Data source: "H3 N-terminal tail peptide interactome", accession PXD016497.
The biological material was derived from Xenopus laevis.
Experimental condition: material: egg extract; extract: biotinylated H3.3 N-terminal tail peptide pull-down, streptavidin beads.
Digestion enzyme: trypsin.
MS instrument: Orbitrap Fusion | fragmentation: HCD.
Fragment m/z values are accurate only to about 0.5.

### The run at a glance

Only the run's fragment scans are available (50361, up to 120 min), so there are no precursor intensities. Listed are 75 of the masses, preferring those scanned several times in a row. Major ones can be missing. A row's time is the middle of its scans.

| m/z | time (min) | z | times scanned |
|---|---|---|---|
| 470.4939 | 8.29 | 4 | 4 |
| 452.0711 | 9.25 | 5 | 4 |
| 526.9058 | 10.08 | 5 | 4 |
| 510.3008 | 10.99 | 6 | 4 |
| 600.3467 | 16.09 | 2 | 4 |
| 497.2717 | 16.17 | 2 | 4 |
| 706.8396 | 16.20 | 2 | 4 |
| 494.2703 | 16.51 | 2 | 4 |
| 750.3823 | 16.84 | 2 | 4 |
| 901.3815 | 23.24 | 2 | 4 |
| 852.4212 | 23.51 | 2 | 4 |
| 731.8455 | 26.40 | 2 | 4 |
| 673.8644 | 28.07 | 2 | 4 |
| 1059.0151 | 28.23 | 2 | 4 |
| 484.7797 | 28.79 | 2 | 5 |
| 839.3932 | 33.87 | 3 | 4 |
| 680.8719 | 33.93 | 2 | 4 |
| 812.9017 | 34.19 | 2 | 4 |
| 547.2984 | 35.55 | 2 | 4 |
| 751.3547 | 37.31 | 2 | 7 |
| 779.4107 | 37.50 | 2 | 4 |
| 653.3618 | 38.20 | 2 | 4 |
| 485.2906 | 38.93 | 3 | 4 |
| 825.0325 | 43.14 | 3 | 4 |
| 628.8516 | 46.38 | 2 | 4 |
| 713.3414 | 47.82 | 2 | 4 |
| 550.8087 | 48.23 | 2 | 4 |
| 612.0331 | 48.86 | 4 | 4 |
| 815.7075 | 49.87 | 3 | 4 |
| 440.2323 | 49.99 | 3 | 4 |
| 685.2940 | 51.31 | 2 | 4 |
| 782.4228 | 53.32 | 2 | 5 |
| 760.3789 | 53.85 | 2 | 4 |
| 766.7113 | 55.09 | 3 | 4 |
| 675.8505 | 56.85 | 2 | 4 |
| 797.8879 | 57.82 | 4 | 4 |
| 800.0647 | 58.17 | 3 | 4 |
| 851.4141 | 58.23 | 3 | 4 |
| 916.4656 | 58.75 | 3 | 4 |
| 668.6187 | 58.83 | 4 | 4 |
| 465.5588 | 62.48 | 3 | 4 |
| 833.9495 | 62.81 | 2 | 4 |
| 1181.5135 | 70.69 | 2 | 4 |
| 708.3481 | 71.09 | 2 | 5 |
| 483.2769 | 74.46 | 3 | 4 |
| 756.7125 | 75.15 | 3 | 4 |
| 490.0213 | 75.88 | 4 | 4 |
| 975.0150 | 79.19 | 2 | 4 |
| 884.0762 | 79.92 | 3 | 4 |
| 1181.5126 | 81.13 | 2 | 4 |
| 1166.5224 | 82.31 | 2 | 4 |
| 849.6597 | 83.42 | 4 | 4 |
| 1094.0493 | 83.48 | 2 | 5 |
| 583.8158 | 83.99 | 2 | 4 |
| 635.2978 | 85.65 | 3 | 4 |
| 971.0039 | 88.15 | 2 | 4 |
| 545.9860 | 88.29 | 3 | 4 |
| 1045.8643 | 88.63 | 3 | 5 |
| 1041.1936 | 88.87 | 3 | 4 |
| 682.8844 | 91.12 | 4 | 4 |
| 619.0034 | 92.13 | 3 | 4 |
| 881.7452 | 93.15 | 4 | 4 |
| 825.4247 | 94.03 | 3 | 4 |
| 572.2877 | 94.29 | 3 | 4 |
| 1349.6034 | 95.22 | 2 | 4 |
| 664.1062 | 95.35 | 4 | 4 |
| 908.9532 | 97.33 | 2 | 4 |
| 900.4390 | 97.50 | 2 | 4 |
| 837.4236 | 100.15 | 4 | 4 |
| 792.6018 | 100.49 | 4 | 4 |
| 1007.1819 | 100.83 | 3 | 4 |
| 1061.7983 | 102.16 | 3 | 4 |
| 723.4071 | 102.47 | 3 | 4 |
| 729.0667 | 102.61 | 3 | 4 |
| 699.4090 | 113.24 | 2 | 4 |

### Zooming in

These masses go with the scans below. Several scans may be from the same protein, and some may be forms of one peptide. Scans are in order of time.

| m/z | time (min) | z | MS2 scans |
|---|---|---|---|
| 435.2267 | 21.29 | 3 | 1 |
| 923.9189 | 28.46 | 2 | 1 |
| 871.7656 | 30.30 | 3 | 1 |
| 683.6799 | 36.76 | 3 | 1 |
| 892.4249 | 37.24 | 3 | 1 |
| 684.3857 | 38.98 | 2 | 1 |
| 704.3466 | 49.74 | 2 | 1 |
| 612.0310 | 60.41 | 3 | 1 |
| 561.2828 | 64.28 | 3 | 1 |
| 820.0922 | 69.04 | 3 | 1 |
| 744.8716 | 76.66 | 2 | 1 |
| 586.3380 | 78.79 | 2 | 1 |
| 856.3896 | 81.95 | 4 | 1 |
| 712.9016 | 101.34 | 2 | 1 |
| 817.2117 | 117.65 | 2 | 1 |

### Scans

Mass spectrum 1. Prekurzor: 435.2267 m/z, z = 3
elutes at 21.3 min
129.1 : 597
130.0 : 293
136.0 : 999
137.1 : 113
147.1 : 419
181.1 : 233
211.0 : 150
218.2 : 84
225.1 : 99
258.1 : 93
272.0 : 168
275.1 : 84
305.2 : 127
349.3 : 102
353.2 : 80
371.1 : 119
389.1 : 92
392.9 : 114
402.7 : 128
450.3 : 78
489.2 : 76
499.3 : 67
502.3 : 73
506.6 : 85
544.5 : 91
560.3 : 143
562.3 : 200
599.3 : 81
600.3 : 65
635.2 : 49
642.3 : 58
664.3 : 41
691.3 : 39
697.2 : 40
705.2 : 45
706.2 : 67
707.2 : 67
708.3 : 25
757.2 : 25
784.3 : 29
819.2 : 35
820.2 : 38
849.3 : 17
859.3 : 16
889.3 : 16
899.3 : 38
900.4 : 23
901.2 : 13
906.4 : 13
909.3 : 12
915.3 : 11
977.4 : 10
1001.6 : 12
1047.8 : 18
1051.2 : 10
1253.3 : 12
Interpretation: YQLDSHAAISAK
Probability: 0.99
From: Non-selective voltage-gated ion channel VDAC2 (vdac2, P81004)
Marked peaks:
- y1-H2O, 129.1
- Imm-Y, 136.0
- y1, 147.1
- y2, 218.2
- y6-H2O^2 or y6-NH3^2, 272.0
- b2-NH3, 275.1
- y3, 305.2
- y7^2, 349.3
- y8^2, 392.9
- y9^2, 450.3
- y5, 489.2
- b4-H2O, 502.3
- y10^2, 506.6
- y6, 560.3
- y7, 697.2
- y8, 784.3
- y9, 899.3
- y9 M+1, 900.4

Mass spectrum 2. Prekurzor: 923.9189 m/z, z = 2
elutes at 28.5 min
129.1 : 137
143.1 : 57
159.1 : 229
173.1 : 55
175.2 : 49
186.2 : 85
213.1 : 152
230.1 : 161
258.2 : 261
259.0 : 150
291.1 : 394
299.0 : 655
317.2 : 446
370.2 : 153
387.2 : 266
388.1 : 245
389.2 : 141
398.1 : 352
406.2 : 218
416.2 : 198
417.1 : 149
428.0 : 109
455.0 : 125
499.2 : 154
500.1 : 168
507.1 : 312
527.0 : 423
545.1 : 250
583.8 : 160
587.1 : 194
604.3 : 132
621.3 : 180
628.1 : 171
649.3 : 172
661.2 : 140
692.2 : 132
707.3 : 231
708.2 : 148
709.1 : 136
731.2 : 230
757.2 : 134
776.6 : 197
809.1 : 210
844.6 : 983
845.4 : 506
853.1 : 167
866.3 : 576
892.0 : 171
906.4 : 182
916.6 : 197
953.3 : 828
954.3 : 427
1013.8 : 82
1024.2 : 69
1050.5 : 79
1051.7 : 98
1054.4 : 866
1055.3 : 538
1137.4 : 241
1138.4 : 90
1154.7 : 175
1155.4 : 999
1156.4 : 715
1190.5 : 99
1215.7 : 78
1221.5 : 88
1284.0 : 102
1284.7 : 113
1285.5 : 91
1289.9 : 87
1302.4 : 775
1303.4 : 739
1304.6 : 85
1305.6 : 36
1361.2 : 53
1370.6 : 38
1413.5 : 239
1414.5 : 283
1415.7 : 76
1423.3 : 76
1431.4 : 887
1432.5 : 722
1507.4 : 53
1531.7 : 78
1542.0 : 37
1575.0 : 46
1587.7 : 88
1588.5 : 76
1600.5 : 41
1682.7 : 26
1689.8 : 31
Interpretation: SATGVEFTTSGTSNTDSGK
Probability: 0.99
From: Non-selective voltage-gated ion channel VDAC2 (vdac2, P81004)
Marked peaks:
- y1-H2O, 129.1
- y3, 291.1
- b4-H2O, 299.0
- b4, 317.2
- b5-H2O, 398.1
- y4, 406.2
- b5, 416.2
- y5, 507.1
- b6, 545.1
- y6, 621.3
- b7, 692.2
- y14-H2O^2, 707.3
- y7, 708.2
- y17^2, 844.6
- y9, 866.3
- y10, 953.3
- y10 M+1, 954.3
- y11, 1054.4
- y11 M+1, 1055.3
- y12-H2O, 1137.4
- y12, 1155.4
- y12 M+1, 1156.4
- y13, 1302.4
- y13 M+1, 1303.4
- y14-H2O or a15, 1413.5
- y14-NH3, 1414.5
- y14, 1431.4
- y14 M+1, 1432.5
- y16, 1587.7
- y16 M+1, 1588.5
- b18-H2O, 1682.7

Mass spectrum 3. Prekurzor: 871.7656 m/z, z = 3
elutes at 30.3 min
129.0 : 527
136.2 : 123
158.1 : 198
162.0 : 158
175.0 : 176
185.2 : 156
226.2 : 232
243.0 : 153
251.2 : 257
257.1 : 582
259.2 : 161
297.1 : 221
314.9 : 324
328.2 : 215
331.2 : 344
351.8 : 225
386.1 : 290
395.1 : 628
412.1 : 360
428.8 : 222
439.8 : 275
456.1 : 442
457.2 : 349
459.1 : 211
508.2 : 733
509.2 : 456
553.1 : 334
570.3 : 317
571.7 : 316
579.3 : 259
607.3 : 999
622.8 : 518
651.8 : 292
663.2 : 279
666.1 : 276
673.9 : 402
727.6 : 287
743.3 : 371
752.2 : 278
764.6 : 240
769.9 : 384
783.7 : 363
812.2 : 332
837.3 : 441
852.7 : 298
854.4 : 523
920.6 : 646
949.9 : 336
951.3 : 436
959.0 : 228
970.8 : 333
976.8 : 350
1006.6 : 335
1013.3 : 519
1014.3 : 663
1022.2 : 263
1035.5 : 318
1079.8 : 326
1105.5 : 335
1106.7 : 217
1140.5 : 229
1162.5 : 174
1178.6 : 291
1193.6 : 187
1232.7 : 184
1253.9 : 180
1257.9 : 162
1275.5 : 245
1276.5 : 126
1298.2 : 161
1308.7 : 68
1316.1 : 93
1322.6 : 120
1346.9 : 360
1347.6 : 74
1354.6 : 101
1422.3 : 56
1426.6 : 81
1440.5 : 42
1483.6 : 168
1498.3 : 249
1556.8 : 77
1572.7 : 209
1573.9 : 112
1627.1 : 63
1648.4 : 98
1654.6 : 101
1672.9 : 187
Interpretation: AENAAIQQDTPQAAVADSSAASGKPSK
Probability: 0.90
From: ATPase family AAA domain-containing protein 5 isoform X1 (atad5.L, A0A8J1LW67)
Marked peaks:
- y1-H2O, 129.0
- b3-H2O, 297.1
- b3, 314.9
- y3, 331.2
- b4, 386.1
- y4, 459.1
- b6, 570.3
- y15^2, 673.9
- y18^2, 837.3
- b20^2, 970.8
- y12, 1105.5
- y12 M+1, 1106.7
- y14, 1275.5
- y14 M+1, 1276.5
- y15, 1346.9
- y18, 1672.9

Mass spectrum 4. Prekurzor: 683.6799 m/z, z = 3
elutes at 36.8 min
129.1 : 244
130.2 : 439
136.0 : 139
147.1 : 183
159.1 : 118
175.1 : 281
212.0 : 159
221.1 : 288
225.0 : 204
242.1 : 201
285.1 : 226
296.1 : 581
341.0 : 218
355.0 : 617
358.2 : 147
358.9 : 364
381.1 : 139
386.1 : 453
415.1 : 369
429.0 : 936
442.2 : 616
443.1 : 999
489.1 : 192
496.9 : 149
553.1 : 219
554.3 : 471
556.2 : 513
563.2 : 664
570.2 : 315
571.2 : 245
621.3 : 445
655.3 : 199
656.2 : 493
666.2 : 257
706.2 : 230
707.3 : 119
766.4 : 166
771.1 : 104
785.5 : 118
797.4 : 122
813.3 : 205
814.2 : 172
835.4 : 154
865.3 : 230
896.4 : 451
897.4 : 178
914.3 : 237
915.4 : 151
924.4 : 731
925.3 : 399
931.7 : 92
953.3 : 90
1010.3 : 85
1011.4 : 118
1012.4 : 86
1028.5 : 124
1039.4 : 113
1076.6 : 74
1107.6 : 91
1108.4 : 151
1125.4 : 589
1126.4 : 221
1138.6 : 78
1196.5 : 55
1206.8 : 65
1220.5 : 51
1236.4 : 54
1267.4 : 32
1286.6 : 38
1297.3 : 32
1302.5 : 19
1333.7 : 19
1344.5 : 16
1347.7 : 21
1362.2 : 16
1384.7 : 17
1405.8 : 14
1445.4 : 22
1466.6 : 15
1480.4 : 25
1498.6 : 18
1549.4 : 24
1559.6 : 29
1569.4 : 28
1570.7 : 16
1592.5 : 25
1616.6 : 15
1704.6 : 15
Interpretation: RTQPPWSAPNTNEQPGLR
Probability: 0.99
From: Cysteine--tRNA ligase, cytoplasmic (cars1, Q7ZWR2)
Marked peaks:
- a1, 129.1
- Imm-W, 159.1
- y1, 175.1
- b4^2, 242.1
- a3, 358.2
- b3, 386.1
- y4, 442.2
- y10-H2O^2, 554.3
- y10^2, 563.2
- y5, 570.2
- b6, 766.4
- y7, 813.3
- b7-H2O, 835.4
- y16^2, 896.4
- y8, 914.3
- y8 M+1, 915.4
- b8, 924.4
- b8 M+1, 925.3
- y9-NH3, 1011.4
- y9-NH3 M+1, 1012.4
- y9, 1028.5
- y10-NH3, 1108.4
- y10, 1125.4
- y10 M+1, 1126.4
- y11, 1196.5
- b11, 1236.4

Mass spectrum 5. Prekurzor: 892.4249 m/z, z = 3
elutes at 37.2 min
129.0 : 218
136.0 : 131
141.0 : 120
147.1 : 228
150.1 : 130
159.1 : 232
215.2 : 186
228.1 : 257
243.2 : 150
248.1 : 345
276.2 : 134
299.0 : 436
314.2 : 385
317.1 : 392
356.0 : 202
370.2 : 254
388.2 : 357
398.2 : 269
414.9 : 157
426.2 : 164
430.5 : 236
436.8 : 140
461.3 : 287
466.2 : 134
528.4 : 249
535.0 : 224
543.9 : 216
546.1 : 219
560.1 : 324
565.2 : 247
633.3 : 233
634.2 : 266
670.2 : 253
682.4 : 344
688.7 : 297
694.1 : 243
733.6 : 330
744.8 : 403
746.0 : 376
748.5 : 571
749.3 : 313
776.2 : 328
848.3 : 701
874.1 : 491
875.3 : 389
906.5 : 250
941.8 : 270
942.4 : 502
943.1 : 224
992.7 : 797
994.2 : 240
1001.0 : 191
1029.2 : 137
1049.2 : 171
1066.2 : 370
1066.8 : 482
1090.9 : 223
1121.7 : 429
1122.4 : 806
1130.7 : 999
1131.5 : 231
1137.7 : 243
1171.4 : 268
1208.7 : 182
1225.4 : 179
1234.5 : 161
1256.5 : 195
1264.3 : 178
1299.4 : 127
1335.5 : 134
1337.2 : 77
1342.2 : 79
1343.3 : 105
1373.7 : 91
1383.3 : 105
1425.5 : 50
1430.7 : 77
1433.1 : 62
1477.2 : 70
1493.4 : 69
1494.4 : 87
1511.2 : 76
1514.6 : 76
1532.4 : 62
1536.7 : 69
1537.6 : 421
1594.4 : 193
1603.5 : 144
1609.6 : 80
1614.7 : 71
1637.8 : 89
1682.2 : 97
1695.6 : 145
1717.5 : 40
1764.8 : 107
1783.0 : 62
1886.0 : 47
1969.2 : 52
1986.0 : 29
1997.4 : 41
Relative to scan 2, the neutral mass is about 828.43 Da heavier. Shared peaks include that scan's b4. Shifted by that mass: that scan's y4 to 1234.5 (y12 here), y5 to 1335.5 (y13 here), y7 to 1536.7 (y15 here).
Interpretation: SATGVEFTTSGTSNTDSGKVNGSLETK
Probability: 0.99
From: Non-selective voltage-gated ion channel VDAC2 (vdac2, P81004)
Marked peaks:
- y1-H2O, 129.0
- b2-H2O, 141.0
- y1, 147.1
- b2, 159.1
- y2, 248.1
- b4-H2O, 299.0
- b4, 317.1
- b5-H2O, 398.2
- y6, 634.2
- y7, 748.5
- y17^2, 848.3
- y19^2, 942.4
- y20^2, 992.7
- y21^2, 1066.2
- y22^2, 1130.7
- y24^2, 1208.7
- y12, 1234.5
- b26-NH3^2 or b26-H2O^2, 1256.5
- y13, 1335.5
- y15, 1536.7
- y16, 1637.8
- y18-NH3, 1764.8

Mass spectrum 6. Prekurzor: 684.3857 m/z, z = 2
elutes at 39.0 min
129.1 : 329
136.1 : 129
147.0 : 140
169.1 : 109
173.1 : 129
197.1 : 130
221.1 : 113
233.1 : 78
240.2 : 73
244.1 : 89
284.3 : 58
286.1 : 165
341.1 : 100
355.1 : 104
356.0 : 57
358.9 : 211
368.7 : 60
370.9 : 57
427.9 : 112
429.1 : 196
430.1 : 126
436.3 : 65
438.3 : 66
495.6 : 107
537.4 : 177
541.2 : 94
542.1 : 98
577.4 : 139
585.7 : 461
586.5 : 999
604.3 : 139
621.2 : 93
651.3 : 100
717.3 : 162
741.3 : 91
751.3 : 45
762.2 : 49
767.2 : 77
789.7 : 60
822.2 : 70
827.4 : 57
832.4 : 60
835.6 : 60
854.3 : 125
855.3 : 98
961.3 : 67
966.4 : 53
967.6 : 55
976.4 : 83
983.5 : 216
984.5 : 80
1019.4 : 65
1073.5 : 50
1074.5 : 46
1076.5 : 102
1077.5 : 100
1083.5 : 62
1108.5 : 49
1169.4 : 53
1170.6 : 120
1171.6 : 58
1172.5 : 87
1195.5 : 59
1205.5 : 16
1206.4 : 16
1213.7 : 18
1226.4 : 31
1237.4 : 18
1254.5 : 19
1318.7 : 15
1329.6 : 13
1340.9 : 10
Interpretation: TALVEHLATVTGR
Probability: 0.99
From: Midasin (XELAEV_18027277mg, A0A974HJW6)
Marked peaks:
- b2, 173.1
- b3, 286.1
- y8^2, 427.9
- y6, 604.3
- b6, 651.3
- y7, 717.3
- b8, 835.6
- y8, 854.3
- y9-NH3, 966.4
- y9, 983.5
- y9 M+1, 984.5
- a11, 1108.5
- y11, 1195.5

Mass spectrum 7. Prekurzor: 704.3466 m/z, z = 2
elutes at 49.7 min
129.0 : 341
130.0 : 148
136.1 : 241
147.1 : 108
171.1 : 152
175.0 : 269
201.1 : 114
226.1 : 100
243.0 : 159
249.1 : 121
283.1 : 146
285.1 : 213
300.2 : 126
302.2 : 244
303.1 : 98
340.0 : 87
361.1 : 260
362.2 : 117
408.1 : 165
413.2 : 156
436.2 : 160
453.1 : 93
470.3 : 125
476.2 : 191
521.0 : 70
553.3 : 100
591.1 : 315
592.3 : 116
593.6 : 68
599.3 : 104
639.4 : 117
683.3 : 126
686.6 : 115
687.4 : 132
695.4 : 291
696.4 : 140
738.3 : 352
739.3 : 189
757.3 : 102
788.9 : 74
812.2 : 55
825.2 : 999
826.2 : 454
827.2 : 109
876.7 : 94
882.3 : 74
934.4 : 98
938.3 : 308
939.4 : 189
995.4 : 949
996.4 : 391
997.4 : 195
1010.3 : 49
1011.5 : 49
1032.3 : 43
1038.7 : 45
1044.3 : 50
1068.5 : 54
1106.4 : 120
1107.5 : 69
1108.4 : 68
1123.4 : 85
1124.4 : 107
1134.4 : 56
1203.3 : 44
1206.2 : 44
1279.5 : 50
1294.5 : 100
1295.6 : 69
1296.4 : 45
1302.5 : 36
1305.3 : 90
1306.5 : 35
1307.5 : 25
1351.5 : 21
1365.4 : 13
Interpretation: LGNQGLSFDDSVR
Probability: 0.99
From: Heme-binding protein 1 (LOC733348, Q3KQ08)
Marked peaks:
- b2, 171.1
- y1, 175.0
- b3, 285.1
- y3, 361.1
- b4, 413.2
- b5-NH3, 453.1
- b5, 470.3
- y4, 476.2
- y10-H2O^2, 553.3
- y5, 591.1
- y5 M+1, 592.3
- p-H2O^2, 695.4
- y6, 738.3
- y6 M+1, 739.3
- y7, 825.2
- y7 M+1, 826.2
- y8, 938.3
- y8 M+1, 939.4
- y9, 995.4
- y9 M+1, 996.4
- y10, 1123.4
- b11, 1134.4
- y12, 1294.5
- y12 M+1, 1295.6

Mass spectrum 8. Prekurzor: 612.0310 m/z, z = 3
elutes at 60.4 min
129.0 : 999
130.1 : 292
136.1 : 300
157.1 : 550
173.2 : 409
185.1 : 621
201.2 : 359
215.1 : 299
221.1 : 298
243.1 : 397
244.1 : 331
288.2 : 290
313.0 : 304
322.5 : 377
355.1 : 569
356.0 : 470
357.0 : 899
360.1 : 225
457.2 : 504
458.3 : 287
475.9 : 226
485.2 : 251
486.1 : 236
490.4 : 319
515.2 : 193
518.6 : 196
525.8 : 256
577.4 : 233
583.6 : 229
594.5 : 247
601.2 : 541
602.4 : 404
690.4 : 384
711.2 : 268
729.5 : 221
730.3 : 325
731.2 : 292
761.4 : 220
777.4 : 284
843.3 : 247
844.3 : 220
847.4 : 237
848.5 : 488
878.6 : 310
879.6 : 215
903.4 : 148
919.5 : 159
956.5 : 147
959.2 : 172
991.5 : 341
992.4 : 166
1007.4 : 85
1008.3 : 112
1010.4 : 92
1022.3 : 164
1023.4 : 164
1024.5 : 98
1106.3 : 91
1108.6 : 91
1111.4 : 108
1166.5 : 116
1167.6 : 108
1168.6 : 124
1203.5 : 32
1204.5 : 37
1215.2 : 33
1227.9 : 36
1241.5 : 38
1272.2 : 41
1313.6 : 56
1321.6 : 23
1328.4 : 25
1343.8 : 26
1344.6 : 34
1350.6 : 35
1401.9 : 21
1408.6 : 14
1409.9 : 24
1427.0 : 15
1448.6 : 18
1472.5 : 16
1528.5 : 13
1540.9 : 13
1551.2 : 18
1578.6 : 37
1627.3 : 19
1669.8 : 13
Interpretation: ALQLNKPIILEGSPGVGK
Probability: 0.99
From: Midasin (XELAEV_18027277mg, A0A974HJW6)
Marked peaks:
- y1-H2O, 129.0
- a2, 157.1
- b2, 185.1
- b3, 313.0
- y4, 360.1
- y5, 457.2
- y12^2, 583.6
- y7, 601.2
- y8, 730.3
- y15^2, 761.4
- y9, 843.3
- y10, 956.5
- b9, 991.5
- b9 M+1, 992.4
- y12, 1166.5
- y12 M+1, 1167.6

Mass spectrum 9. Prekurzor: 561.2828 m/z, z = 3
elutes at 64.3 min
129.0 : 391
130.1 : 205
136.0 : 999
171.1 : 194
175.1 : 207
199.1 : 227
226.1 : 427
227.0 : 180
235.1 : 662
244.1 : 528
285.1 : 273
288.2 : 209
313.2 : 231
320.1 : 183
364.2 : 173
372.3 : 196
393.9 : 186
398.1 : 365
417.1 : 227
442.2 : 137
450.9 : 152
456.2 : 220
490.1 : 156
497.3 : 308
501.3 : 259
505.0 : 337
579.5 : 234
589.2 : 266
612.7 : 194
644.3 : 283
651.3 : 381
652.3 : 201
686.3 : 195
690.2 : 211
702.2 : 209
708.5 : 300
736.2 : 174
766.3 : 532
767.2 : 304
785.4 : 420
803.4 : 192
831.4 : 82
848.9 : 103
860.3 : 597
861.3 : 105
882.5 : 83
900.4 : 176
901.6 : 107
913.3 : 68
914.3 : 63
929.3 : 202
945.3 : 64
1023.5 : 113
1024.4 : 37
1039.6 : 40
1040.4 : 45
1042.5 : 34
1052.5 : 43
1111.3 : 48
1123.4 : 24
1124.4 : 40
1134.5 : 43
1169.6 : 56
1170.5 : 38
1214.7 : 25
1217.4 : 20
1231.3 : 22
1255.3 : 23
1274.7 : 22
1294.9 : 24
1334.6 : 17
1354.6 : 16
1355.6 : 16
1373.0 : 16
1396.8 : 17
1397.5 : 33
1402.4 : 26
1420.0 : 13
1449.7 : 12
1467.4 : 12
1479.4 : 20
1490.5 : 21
Interpretation: FHLVQQYDSFELR
Probability: 0.99
From: Heme-binding protein 1 (LOC733348, Q3KQ08)
Marked peaks:
- Imm-Y, 136.0
- y1, 175.1
- b2, 285.1
- y2, 288.2
- b5^2, 313.2
- b3, 398.1
- y3, 417.1
- y7-H2O^2, 456.2
- b4, 497.3
- y5, 651.3
- y5 M+1, 652.3
- y6, 766.3
- y6 M+1, 767.2
- y7, 929.3
- y8-NH3, 1040.4
- y11, 1397.5
- b12-NH3, 1490.5

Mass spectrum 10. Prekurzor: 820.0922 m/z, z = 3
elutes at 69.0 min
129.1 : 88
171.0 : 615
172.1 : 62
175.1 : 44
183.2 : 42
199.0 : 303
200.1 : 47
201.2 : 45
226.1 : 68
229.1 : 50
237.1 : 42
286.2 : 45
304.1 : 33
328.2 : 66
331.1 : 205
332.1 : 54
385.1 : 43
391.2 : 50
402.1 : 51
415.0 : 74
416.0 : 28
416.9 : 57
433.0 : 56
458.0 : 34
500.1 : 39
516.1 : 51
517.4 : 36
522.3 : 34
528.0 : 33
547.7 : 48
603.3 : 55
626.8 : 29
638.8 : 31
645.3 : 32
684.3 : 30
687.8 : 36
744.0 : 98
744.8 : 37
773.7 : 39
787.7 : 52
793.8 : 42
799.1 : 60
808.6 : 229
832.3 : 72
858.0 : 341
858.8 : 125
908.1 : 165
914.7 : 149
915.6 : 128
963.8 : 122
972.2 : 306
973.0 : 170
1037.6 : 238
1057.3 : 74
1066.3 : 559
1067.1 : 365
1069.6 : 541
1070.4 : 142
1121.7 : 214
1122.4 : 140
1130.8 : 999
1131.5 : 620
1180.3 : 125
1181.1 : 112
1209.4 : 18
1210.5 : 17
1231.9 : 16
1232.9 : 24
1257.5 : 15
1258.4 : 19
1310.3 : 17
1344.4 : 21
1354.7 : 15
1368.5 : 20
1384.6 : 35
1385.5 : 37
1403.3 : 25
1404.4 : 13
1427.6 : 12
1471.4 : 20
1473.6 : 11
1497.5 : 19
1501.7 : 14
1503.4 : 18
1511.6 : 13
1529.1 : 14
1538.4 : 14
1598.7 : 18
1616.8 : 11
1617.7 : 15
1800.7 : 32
Interpretation: VVEGMDIVENLDRLGSQSGKPSK
Probability: 0.99
From: Peptidyl-prolyl cis-trans isomerase (ppia.S, Q8AVP8)
Marked peaks:
- a2, 171.0
- b2, 199.0
- b3, 328.2
- y3, 331.1
- b4, 385.1
- y6, 603.3
- y14^2 or b7, 744.0
- y15^2, 808.6
- y16^2, 858.0
- y17^2, 914.7
- b18-NH3^2 or y18-NH3^2, 963.8
- y19^2, 1037.6
- y20^2, 1066.3
- y21-H2O^2 or y21-NH3^2, 1121.7
- y21^2, 1130.8
- y22^2, 1180.3

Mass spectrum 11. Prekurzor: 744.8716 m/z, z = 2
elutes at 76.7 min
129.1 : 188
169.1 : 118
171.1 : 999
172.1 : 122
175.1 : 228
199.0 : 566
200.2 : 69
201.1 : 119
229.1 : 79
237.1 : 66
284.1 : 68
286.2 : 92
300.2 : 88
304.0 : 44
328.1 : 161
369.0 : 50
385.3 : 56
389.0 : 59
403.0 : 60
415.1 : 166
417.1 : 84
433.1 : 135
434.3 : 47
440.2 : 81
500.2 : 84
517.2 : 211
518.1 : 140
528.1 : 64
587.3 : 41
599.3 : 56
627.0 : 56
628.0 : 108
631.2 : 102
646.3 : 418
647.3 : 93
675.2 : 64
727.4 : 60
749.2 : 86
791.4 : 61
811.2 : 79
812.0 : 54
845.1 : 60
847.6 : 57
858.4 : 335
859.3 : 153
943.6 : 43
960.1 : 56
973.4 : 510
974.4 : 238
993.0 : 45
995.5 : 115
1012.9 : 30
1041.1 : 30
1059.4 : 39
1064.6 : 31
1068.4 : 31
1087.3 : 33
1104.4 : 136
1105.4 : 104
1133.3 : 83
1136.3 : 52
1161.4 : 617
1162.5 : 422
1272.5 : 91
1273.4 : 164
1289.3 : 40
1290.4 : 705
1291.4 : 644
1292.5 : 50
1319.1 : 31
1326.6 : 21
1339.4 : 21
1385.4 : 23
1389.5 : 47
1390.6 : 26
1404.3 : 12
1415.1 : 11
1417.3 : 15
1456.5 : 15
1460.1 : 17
Interpretation: VVEGMDIVENLDR
Probability: 0.99
From: Peptidyl-prolyl cis-trans isomerase (ppia.S, Q8AVP8)
Marked peaks:
- a2, 171.1
- y1, 175.1
- b2, 199.0
- a3, 300.2
- b3, 328.1
- y3, 403.0
- y4-NH3, 500.2
- y4, 517.2
- b6, 631.2
- y5, 646.3
- y5 M+1, 647.3
- y6-H2O, 727.4
- y7, 858.4
- y7 M+1, 859.3
- y8, 973.4
- y8 M+1, 974.4
- b10-H2O, 1068.4
- y9-NH3, 1087.3
- y9, 1104.4
- y9 M+1, 1105.4
- y10, 1161.4
- y10 M+1, 1162.5
- y11-H2O, 1272.5
- y11-NH3, 1273.4
- y11, 1290.4
- y11 M+1, 1291.4
- y12, 1389.5
- y12 M+1, 1390.6

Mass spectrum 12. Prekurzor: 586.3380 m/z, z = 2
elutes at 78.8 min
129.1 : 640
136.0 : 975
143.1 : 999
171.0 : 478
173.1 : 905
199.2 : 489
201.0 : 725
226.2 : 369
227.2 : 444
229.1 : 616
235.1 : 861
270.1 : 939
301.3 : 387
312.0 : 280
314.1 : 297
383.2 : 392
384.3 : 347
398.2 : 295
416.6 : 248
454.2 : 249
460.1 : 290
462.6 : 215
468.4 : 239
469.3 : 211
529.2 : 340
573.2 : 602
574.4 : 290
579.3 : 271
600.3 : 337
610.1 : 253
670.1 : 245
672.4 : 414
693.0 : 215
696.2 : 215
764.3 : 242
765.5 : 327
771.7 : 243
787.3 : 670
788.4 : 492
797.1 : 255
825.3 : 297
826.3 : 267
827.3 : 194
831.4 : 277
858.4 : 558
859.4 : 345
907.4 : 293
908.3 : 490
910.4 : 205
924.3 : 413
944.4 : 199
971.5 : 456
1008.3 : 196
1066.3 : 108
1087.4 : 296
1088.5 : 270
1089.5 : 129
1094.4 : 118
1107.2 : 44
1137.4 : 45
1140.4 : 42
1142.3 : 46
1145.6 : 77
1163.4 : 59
Interpretation: SLLADVLSTPR
Probability: 0.99
From: ATPase family AAA domain-containing protein 5 isoform X1 (atad5.L, A0A8J1LW67)
Marked peaks:
- a2, 173.1
- b2, 201.0
- b3, 314.1
- y4, 460.1
- y5, 573.2
- y5 M+1, 574.4
- y6, 672.4
- y7, 787.3
- y8, 858.4
- y8 M+1, 859.4
- y9, 971.5

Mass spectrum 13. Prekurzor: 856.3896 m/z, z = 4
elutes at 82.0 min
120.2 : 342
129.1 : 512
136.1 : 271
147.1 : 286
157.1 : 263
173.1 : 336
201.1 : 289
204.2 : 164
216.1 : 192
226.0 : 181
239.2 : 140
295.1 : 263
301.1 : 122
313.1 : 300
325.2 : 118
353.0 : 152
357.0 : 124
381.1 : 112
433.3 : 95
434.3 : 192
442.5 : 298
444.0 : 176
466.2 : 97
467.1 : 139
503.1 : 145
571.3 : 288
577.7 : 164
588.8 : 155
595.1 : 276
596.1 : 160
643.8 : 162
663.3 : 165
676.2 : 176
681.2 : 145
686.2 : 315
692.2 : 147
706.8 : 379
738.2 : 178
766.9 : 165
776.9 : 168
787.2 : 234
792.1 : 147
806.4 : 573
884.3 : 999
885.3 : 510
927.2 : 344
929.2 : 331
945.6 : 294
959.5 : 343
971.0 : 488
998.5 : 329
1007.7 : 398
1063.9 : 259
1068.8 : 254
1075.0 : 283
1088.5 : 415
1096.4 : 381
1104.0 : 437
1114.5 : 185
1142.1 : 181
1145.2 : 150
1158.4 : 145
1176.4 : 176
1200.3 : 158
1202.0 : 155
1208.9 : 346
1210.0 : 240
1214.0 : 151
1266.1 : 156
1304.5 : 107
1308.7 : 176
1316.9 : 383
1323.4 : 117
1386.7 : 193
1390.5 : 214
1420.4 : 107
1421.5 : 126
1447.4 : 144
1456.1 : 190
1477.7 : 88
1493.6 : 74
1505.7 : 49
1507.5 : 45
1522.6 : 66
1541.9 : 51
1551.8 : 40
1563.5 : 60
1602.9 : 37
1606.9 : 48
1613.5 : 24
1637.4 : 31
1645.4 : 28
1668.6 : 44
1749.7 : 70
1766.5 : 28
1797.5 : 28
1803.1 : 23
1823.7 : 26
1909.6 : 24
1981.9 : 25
Interpretation: ISPSQMFTLETDKYSQFDESGFPTHDTEGK
Probability: 0.98
From: Cysteine--tRNA ligase, cytoplasmic (cars1, Q7ZWR2)
Marked peaks:
- Imm-F, 120.2
- y1-H2O, 129.1
- Imm-Y, 136.1
- y1, 147.1
- a2, 173.1
- b2, 201.1
- y2, 204.2
- y4, 434.3
- y6, 686.2
- y8, 884.3
- y8 M+1, 885.3
- y24^3, 927.2
- b16^2, 929.2
- y25^3, 971.0
- y28^3, 1075.0
- y10, 1088.5
- y29^3, 1104.0
- y20^2, 1145.2
- y22^2, 1266.1
- y12, 1304.5
- y23^2, 1316.9
- y24^2, 1390.5
- y25^2, 1456.1
- y27^2, 1563.5
- y28-H2O^2, 1602.9

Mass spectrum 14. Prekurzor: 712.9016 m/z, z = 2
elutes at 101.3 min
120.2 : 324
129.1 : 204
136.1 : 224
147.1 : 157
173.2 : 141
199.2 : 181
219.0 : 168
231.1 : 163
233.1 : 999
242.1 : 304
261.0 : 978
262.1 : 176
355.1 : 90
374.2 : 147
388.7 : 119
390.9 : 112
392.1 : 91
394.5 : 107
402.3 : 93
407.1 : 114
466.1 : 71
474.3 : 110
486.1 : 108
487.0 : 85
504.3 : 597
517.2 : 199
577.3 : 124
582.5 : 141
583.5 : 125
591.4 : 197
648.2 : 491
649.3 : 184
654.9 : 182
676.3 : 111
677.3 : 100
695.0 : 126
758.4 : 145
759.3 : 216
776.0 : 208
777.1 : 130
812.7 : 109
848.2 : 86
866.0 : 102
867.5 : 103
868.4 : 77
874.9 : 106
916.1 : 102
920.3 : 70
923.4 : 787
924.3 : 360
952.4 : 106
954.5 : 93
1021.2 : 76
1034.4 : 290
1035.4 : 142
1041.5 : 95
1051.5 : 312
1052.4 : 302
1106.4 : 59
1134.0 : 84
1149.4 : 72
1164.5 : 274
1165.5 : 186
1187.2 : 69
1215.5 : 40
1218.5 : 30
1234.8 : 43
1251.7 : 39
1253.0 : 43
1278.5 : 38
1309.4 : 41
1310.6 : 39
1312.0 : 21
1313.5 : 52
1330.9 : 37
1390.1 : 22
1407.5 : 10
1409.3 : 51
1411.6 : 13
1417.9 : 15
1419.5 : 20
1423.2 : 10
Interpretation: LFMW[Dioxidation]IVTKINK
Probability: 0.35
From: Unconventional myosin-VIIb (LOC108717088, A0A1L8GB51), if the peptide is right
Marked peaks:
- Imm-F, 120.2
- y1-H2O, 129.1
- y1, 147.1
- a2, 233.1
- y2 or b2, 261.0
- y3, 374.2
- b3, 392.1
- y8^2 or b8-H2O^2, 517.2
- b7, 923.4
- b7 M+1, 924.3
- b8-NH3, 1034.4
- b8-NH3 M+1, 1035.4
- b8, 1051.5
- y9 or b9, 1164.5
- b10, 1278.5

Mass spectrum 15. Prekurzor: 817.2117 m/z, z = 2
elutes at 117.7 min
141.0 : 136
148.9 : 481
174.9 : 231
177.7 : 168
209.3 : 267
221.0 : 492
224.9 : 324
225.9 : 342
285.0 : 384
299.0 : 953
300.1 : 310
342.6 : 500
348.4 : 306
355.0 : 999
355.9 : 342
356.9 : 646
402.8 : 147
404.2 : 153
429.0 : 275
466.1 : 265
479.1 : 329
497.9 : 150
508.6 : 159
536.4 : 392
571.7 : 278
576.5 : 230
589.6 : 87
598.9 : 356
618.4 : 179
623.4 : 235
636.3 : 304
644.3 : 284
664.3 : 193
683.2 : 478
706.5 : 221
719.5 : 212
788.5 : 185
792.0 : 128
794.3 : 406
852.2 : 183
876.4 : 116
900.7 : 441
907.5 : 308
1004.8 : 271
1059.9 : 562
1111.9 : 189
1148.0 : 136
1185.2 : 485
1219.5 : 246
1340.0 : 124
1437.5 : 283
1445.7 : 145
Interpretation: unidentified

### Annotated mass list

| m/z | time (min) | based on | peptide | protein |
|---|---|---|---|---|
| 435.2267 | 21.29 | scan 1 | YQLDSHAAISAK | vdac2 |
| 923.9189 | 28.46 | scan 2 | SATGVEFTTSGTSNTDSGK | vdac2 |
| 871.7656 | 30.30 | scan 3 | AENAAIQQDTPQAAVADSSAASGKPSK | atad5.L |
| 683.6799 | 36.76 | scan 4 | RTQPPWSAPNTNEQPGLR | cars1 |
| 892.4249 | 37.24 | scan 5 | SATGVEFTTSGTSNTDSGKVNGSLETK | vdac2 |
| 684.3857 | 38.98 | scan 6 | TALVEHLATVTGR | Midasin (A0A974HJW6) |
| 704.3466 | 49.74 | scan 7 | LGNQGLSFDDSVR | Heme-binding protein 1 (Q3KQ08) |
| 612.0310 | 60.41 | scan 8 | ALQLNKPIILEGSPGVGK | Midasin (A0A974HJW6) |
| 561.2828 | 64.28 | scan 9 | FHLVQQYDSFELR | Heme-binding protein 1 (Q3KQ08) |
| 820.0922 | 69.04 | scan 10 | VVEGMDIVENLDRLGSQSGKPSK | ppia.S |
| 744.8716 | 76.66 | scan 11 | VVEGMDIVENLDR | ppia.S |
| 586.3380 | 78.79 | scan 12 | SLLADVLSTPR | atad5.L |
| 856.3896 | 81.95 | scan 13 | ISPSQMFTLETDKYSQFDESGFPTHDTEGK | cars1 |
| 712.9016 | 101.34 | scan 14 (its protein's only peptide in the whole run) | LFMW[Dioxidation]IVTKINK (only a guess) | Unconventional myosin-VIIb (A0A1L8GB51), if the peptide is right (rests on one peptide) |
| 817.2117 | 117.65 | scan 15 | unknown | - |

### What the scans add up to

- Scans 1, 2 and 5: 3 peptides of Non-selective voltage-gated ion channel VDAC2 (vdac2, P81004). These scans cover residues 34-60 and 224-235 of its 282 residues.
- Scans 3 and 12: 2 peptides of ATPase family AAA domain-containing protein 5 isoform X1 (atad5.L, A0A8J1LW67). These scans cover residues 75-101 and 587-597 of its 1745 residues.
- Scans 4 and 13: 2 peptides of Cysteine--tRNA ligase, cytoplasmic (cars1, Q7ZWR2). These scans cover residues 12-29 and 684-713 of its 747 residues.
- Scans 6 and 8: 2 peptides of Midasin (XELAEV_18027277mg, A0A974HJW6). These scans cover residues 378-390 and 1788-1805 of its 5606 residues.
- Scans 7 and 9: 2 peptides of Heme-binding protein 1 (LOC733348, Q3KQ08). These scans cover residues 48-60 and 177-189 of its 212 residues.
- Scans 10 and 11: 2 peptides of Peptidyl-prolyl cis-trans isomerase (ppia.S, Q8AVP8). These scans cover residues 132-154 of its 164 residues.